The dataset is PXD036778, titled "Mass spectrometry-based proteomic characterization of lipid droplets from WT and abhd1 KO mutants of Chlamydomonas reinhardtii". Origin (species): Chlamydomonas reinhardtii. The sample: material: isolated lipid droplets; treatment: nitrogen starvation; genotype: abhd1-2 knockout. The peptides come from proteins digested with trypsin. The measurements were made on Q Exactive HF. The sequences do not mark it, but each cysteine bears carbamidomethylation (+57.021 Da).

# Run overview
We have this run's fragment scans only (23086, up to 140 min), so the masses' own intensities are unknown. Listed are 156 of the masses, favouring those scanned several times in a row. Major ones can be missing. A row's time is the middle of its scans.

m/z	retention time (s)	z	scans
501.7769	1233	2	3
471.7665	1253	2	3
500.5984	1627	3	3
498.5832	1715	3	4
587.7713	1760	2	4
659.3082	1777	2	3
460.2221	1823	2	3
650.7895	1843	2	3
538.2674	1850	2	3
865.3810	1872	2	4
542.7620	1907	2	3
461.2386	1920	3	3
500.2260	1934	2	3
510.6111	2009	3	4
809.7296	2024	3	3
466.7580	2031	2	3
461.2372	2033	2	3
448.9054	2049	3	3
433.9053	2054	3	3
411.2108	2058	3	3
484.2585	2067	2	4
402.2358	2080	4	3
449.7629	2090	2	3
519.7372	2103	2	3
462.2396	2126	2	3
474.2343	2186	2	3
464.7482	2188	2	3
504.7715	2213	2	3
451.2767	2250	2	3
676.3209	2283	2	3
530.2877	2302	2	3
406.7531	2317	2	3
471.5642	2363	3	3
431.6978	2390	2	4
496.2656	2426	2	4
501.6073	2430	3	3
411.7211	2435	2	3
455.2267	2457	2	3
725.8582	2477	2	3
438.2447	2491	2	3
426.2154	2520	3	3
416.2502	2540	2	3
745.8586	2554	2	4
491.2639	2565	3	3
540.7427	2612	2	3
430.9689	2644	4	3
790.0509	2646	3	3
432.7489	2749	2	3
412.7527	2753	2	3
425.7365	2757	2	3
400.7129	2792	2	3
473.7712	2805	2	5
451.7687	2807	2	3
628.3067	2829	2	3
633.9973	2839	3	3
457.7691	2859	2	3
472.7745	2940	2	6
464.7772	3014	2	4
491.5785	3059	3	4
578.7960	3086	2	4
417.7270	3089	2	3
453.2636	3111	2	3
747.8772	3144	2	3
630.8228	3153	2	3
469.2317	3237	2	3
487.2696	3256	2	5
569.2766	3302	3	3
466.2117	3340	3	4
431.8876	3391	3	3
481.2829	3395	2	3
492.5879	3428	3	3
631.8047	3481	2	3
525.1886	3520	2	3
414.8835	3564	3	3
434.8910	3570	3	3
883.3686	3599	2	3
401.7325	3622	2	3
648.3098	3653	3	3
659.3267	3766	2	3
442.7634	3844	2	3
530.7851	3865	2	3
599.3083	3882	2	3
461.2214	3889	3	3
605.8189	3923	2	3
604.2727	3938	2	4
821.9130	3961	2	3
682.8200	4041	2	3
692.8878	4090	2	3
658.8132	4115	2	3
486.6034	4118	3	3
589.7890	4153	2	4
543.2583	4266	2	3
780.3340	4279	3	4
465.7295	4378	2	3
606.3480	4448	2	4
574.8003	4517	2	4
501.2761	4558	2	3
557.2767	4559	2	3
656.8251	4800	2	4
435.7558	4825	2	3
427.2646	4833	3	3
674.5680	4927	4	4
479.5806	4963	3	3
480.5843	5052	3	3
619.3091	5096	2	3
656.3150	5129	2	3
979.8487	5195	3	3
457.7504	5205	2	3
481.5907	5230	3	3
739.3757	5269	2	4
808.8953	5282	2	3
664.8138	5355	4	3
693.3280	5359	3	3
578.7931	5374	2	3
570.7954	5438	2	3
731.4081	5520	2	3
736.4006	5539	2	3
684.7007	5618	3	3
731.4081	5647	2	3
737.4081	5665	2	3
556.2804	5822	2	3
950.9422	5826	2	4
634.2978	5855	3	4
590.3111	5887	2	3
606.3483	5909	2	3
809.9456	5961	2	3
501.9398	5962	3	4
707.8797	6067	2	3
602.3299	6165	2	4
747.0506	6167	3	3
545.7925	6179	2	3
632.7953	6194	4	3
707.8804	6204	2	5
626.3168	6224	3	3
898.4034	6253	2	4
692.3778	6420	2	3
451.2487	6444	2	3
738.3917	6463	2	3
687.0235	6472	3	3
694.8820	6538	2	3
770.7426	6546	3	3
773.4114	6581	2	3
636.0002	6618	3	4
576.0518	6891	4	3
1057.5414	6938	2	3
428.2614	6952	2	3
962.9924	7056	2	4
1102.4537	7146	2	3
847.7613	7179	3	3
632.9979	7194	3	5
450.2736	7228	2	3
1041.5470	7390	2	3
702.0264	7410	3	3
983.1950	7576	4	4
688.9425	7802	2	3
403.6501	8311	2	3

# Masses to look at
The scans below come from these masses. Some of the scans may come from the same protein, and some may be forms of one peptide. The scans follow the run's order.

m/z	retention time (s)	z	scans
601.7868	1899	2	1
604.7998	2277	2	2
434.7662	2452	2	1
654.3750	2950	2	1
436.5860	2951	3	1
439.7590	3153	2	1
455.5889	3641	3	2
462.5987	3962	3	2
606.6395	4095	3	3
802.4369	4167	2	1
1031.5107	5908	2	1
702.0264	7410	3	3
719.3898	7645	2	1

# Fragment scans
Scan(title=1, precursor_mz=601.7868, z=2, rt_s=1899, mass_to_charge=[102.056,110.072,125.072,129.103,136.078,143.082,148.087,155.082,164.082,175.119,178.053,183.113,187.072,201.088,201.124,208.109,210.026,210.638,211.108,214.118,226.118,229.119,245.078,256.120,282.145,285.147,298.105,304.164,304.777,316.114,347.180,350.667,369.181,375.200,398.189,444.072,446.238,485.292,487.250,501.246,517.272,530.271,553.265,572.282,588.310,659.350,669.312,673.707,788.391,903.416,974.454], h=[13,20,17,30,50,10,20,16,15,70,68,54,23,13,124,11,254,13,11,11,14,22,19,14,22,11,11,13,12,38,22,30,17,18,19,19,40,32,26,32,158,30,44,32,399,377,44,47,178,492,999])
Fragment assignments: 102.06 (a1) | 143.08 (internal AA) | 175.12 (y1) | 187.07 (internal AD) | 201.09 (internal EA) | 201.12 (a2) | 211.11 (b2-18) | 214.12 (internal AAA) | 229.12 (b2) | 245.08 (internal DE) | 282.15 (b3-18) | 298.11 (internal ADE-18) | 304.16 (y2) | 316.11 (internal ADE) | 375.20 (y3) | 446.24 (y4) | 517.27 (y5) | 588.31 (y6) | 659.35 (y7) | 788.39 (y8) | 903.42 (y9) | 974.45 (y10)
First choice: EVADEAAAAAER (confidence 0.99)

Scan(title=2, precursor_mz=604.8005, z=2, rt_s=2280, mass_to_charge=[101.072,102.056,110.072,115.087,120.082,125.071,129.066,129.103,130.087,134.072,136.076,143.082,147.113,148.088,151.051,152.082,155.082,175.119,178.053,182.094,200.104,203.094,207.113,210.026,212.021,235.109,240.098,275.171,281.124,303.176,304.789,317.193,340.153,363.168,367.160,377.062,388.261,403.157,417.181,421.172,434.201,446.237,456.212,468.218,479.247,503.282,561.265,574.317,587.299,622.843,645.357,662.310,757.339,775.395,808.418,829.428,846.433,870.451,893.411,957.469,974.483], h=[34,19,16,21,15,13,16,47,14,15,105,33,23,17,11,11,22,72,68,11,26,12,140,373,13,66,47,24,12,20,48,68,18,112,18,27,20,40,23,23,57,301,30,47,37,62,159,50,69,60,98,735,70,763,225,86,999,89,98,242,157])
Fragment assignments: 101.07 (immonium Q) | 102.06 (immonium E) | 115.09 (internal AA-28) | 136.08 (immonium Y) | 143.08 (internal AA) | 175.12 (y1) | 200.10 (internal QA) | 207.11 (a2) | 235.11 (b2) | 317.19 (y3) | 363.17 (b3) | 417.18 (b4-17) | 434.20 (b4) | 446.24 (y4) | 561.27 (y5) | 662.31 (y6) | 775.40 (y7) | 846.43 (y8) | 957.47 (y9-17) | 974.48 (y9)
First choice: AYQALTDEAAR (confidence 0.99)

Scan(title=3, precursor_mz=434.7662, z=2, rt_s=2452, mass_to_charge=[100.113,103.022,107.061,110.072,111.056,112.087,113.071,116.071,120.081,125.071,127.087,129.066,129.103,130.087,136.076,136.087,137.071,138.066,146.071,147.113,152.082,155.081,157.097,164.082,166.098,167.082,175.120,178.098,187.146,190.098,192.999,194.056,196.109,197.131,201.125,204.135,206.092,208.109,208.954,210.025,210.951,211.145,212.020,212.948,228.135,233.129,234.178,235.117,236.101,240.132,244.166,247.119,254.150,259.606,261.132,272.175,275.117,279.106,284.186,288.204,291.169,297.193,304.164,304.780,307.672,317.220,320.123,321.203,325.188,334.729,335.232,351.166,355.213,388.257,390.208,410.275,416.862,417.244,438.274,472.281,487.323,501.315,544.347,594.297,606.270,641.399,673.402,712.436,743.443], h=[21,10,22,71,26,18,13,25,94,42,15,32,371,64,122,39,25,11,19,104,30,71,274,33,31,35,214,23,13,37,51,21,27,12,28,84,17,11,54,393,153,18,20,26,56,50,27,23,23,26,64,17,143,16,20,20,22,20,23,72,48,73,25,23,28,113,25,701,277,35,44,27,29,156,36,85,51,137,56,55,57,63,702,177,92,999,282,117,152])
Fragment assignments: 127.09 (internal PG-28) | 129.10 (a2) | 130.09 (y1-17) | 147.11 (y1) | 155.08 (internal PG) | 157.10 (b2) | 204.14 (y2) | 228.14 (b3) | 244.17 (y5^2) | 254.15 (internal PGV) | 297.19 (a4) | 317.22 (y3) | 321.20 (y7^2) | 325.19 (b4) | 388.26 (y4) | 438.27 (internal PGVAL) | 487.32 (y5) | 544.35 (y6) | 641.40 (y7) | 712.44 (y8)
First choice: GVAPGVALGK (confidence 0.99)

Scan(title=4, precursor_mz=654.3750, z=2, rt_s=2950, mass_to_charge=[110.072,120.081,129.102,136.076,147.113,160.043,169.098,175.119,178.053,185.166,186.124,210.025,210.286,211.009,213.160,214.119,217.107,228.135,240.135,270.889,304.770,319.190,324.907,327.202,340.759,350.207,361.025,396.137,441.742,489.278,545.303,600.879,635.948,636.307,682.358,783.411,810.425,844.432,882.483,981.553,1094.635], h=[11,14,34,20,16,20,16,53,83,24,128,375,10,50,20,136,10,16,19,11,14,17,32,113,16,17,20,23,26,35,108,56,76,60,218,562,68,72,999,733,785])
Fragment assignments: 110.07 (immonium H) | 175.12 (y1) | 185.17 (internal VL-28) | 186.12 (a2) | 213.16 (internal VL) | 214.12 (b2) | 327.20 (b3) | 441.74 (y8^2) | 545.30 (y5) | 682.36 (y6) | 783.41 (y7) | 882.48 (y8) | 981.55 (y9) | 1094.64 (y10)
First choice: NVLVVTHGEALR (confidence 0.99)

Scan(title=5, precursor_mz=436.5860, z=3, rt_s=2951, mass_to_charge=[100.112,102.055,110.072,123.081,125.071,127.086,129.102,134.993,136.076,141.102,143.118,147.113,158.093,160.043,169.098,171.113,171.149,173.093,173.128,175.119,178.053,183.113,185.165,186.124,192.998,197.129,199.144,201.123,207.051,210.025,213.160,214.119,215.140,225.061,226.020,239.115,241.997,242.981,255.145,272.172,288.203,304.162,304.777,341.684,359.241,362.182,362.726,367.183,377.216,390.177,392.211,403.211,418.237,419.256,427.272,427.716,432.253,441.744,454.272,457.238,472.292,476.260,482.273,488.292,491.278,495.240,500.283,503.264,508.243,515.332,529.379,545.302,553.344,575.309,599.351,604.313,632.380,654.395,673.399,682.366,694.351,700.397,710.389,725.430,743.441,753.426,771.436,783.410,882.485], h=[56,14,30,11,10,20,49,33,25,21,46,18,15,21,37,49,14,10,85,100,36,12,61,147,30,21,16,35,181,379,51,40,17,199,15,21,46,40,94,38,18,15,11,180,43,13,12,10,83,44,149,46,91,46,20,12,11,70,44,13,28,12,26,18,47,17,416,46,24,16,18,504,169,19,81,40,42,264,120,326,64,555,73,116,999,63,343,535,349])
The same neutral mass as scan 4, at another charge and at about the same time. The peaks in common include scan 4's b2, y1, y5, y6, y7, y8 and y8^2.
Fragment assignments: 102.06 (immonium E) | 110.07 (immonium H) | 158.09 (y1-17) | 175.12 (y1) | 186.12 (a2) | 214.12 (b2) | 288.20 (y2) | 341.68 (y6^2) | 359.24 (y3) | 392.21 (y7^2) | 441.74 (y8^2) | 482.27 (y9-18^2) | 488.29 (y4) | 491.28 (y9^2) | 545.30 (y5) | 682.37 (y6) | 783.41 (y7) | 882.49 (y8)
First choice: NVLVVTHGEALR (confidence 0.99)

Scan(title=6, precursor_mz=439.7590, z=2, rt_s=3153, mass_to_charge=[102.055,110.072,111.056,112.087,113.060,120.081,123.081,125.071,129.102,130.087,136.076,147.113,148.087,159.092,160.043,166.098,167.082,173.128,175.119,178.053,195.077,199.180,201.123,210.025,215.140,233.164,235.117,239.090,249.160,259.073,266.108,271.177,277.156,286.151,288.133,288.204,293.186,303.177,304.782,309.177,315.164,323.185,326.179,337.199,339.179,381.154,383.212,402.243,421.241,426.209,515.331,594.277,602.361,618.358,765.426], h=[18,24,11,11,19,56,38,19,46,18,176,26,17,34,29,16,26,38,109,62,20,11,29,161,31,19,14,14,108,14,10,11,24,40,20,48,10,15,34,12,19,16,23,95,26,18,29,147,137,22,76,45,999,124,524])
Fragment assignments: 112.09 (immonium R-17) | 136.08 (immonium Y) | 173.13 (internal SL-28) | 175.12 (y1) | 201.12 (internal SL) | 249.16 (a2) | 277.16 (b2) | 286.15 (y3-17) | 303.18 (y3) | 383.21 (y7^2) | 402.24 (y4) | 515.33 (y5) | 602.36 (y6) | 765.43 (y7)
First choice: IYSLVAGR (confidence 0.99)

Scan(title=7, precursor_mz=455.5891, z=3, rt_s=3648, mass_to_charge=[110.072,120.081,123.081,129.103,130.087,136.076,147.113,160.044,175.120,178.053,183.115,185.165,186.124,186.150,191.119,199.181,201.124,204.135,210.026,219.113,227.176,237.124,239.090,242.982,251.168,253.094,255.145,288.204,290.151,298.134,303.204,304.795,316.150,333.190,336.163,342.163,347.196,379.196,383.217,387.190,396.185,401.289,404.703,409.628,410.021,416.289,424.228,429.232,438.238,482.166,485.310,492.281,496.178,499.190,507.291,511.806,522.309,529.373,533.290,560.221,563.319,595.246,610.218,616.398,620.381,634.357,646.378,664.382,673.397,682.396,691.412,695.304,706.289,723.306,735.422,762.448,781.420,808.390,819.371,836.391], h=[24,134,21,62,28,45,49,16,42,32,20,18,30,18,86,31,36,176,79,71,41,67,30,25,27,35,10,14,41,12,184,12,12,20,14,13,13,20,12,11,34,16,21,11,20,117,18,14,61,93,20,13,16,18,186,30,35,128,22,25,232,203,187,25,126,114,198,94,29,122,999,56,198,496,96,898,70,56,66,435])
Fragment assignments: 110.07 (immonium H) | 129.10 (y1-18) | 130.09 (y1-17) | 147.11 (y1) | 186.12 (y2-18) | 204.14 (y2) | 303.20 (y3) | 416.29 (y4) | 482.17 (internal NDHD) | 496.18 (internal DHDQ) | 511.81 (y9^2) | 529.37 (y5) | 595.25 (b5) | 723.31 (b6) | 819.37 (b7-17) | 836.39 (b7)
First choice: LNDHDQILLVGK (confidence 0.99)

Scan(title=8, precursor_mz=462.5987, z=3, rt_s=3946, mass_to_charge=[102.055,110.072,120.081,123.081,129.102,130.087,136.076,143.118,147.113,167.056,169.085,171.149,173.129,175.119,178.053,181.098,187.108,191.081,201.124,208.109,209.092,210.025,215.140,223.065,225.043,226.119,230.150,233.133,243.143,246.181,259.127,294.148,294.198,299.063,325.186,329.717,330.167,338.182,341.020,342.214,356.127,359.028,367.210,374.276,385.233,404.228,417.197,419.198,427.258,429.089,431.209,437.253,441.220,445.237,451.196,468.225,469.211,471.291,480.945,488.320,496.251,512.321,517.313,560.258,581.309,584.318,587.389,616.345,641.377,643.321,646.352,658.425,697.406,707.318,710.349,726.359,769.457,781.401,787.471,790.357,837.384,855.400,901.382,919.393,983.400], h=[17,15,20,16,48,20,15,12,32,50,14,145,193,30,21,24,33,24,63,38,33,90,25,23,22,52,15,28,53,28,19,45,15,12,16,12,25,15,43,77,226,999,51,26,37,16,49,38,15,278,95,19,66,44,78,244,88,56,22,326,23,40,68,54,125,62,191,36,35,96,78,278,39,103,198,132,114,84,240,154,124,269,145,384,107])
Fragment assignments: 102.06 (immonium E) | 129.10 (y1-18) | 130.09 (y1-17) | 147.11 (y1) | 208.11 (b2-18) | 209.09 (b2-17) | 226.12 (b2) | 246.18 (y2) | 294.20 (y5^2) | 329.72 (y6^2) | 342.21 (internal VNK) | 356.13 (b3-17) | 374.28 (y3) | 385.23 (y7-18^2) | 427.26 (internal LLEA) | 468.23 (b4-18) | 469.21 (b4-17) | 471.29 (y4-17) | 488.32 (y4) | 581.31 (b5-18) | 587.39 (y5) | 658.43 (y6) | 710.35 (b6-18) | 769.46 (y7-18) | 787.47 (y7)
First choice: QPM(ox)LLEAVNKVK (confidence 0.99)

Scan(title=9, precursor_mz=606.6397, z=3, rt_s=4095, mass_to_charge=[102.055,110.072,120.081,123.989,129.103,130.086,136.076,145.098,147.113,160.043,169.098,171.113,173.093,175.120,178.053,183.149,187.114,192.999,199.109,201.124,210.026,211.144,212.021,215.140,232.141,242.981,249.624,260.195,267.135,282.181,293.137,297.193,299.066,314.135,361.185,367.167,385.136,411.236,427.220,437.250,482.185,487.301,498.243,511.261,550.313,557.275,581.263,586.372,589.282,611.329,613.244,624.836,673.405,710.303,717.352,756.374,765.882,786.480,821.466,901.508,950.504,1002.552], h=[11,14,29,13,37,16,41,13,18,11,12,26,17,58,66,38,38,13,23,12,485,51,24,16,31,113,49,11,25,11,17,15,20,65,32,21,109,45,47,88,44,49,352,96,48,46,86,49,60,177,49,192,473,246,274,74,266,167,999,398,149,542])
Fragment assignments: 102.06 (immonium E) | 110.07 (immonium H) | 169.10 (b2-18) | 175.12 (y1) | 232.14 (y2) | 249.62 (y4^2) | 361.19 (y3) | 385.14 (internal PGDD) | 411.24 (y7^2) | 498.24 (y4) | 611.33 (y5) | 613.24 (internal PGDDVE) | 717.35 (y13^2) | 765.88 (y14^2) | 821.47 (y7) | 950.50 (y8)
First choice: VSTPPGDDVEPLIHEGR (confidence 0.99)

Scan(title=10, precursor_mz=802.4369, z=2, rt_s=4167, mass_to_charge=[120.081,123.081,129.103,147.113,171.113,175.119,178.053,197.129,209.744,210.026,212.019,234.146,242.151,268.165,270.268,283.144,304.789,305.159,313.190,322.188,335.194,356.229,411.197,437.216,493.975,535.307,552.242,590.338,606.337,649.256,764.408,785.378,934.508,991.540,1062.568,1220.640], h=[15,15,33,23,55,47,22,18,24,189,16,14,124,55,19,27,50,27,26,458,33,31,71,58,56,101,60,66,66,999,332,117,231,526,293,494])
Fragment assignments: 129.10 (y1-18) | 147.11 (y1) | 171.11 (b2) | 234.15 (y2) | 242.15 (b3) | 313.19 (b4) | 335.19 (y3) | 535.31 (y5) | 606.34 (y6) | 764.41 (y8) | 934.51 (y10) | 991.54 (y11) | 1062.57 (y12) | 1220.64 (y14)
First choice: GLAAAGTAGGLGTASLTSK (confidence 0.99)

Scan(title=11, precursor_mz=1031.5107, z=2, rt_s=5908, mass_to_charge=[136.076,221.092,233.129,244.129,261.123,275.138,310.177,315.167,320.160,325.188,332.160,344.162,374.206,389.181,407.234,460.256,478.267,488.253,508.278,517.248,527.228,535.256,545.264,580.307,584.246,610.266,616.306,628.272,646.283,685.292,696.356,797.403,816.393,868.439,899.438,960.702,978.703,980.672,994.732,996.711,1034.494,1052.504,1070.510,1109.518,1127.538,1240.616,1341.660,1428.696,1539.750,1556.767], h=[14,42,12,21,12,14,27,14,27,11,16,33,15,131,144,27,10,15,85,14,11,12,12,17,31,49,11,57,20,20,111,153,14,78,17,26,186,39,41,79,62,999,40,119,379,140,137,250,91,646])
Fragment assignments: -
First choice: not identified

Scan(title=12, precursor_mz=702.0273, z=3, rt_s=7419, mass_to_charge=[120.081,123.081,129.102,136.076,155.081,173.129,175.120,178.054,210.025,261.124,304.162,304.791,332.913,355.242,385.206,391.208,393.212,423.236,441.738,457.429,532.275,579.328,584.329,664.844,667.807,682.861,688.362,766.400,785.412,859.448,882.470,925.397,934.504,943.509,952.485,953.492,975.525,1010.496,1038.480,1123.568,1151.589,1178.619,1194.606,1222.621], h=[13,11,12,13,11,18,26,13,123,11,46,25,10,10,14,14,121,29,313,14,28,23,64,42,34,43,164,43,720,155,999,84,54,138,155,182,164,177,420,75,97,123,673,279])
Fragment assignments: -
First choice: no peptide assigned

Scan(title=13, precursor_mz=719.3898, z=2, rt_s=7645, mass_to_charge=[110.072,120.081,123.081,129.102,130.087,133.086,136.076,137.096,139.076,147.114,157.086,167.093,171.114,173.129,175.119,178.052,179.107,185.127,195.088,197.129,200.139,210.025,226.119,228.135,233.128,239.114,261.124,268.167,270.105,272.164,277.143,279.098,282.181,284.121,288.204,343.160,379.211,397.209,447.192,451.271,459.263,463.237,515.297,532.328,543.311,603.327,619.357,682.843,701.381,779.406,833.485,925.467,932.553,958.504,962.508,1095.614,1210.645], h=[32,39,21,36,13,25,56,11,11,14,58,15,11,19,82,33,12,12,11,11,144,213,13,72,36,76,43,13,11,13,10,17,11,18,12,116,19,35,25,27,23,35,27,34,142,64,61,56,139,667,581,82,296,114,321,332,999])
Fragment assignments: 120.08 (immonium F) | 136.08 (immonium Y) | 175.12 (y1) | 200.14 (a2) | 228.14 (b2) | 279.10 (internal DY) | 288.20 (y2) | 343.16 (b3) | 515.30 (y4-17) | 532.33 (y4) | 619.36 (y5) | 833.49 (y7) | 932.55 (y8) | 1095.61 (y9) | 1210.65 (y10)
First choice: NIDYVLTSPFLR (confidence 0.99)

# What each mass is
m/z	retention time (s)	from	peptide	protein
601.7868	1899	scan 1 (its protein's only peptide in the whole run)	EVADEAAAAAER	Mitochondrial carrier protein (A0A2K3DZJ4) (rests on one peptide)
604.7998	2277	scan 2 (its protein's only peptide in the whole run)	AYQALTDEAAR	J domain-containing protein (A0A2K3CTB2) (rests on one peptide)
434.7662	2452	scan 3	GVAPGVALGK	Uncharacterized protein (A0A2K3CSK3)
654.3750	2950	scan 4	NVLVVTHGEALR	Phosphoglycerate mutase-like protein (A0A2K3DWR3)
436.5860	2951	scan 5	NVLVVTHGEALR	Phosphoglycerate mutase-like protein (A0A2K3DWR3)
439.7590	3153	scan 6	IYSLVAGR	Uncharacterized protein (A0A2K3CSK3)
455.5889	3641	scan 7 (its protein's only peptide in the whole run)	LNDHDQILLVGK	Phosphatidate cytidylyltransferase (A0A2K3DY25) (rests on one peptide)
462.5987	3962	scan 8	QPM(ox)LLEAVNKVK	Peroxisomal biogenesis factor 11 (A0A2K3DMT5)
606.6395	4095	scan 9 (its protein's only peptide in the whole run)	VSTPPGDDVEPLIHEGR	Bidirectional sugar transporter SWEET (A0A2K3DNK5) (rests on one peptide)
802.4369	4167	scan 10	GLAAAGTAGGLGTASLTSK	LrgB-like protein (A0A2K3DD95)
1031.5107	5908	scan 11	unlabelled	-
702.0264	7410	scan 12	unlabelled	-
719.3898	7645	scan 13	NIDYVLTSPFLR	Phosphoglycerate mutase-like protein (A0A2K3DWR3)

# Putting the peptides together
- Scans 3 and 6: 2 peptides of Uncharacterized protein (CHLRE_16g691450v5, A0A2K3CSK3). These scans cover residues 279-288 and 451-458 of its 680 residues.
- Scans 4, 5 and 13: 2 peptides of Phosphoglycerate mutase-like protein (CHLRE_03g165900v5, A0A2K3DWR3). These scans cover residues 103-114 and 231-242 of its 304 residues.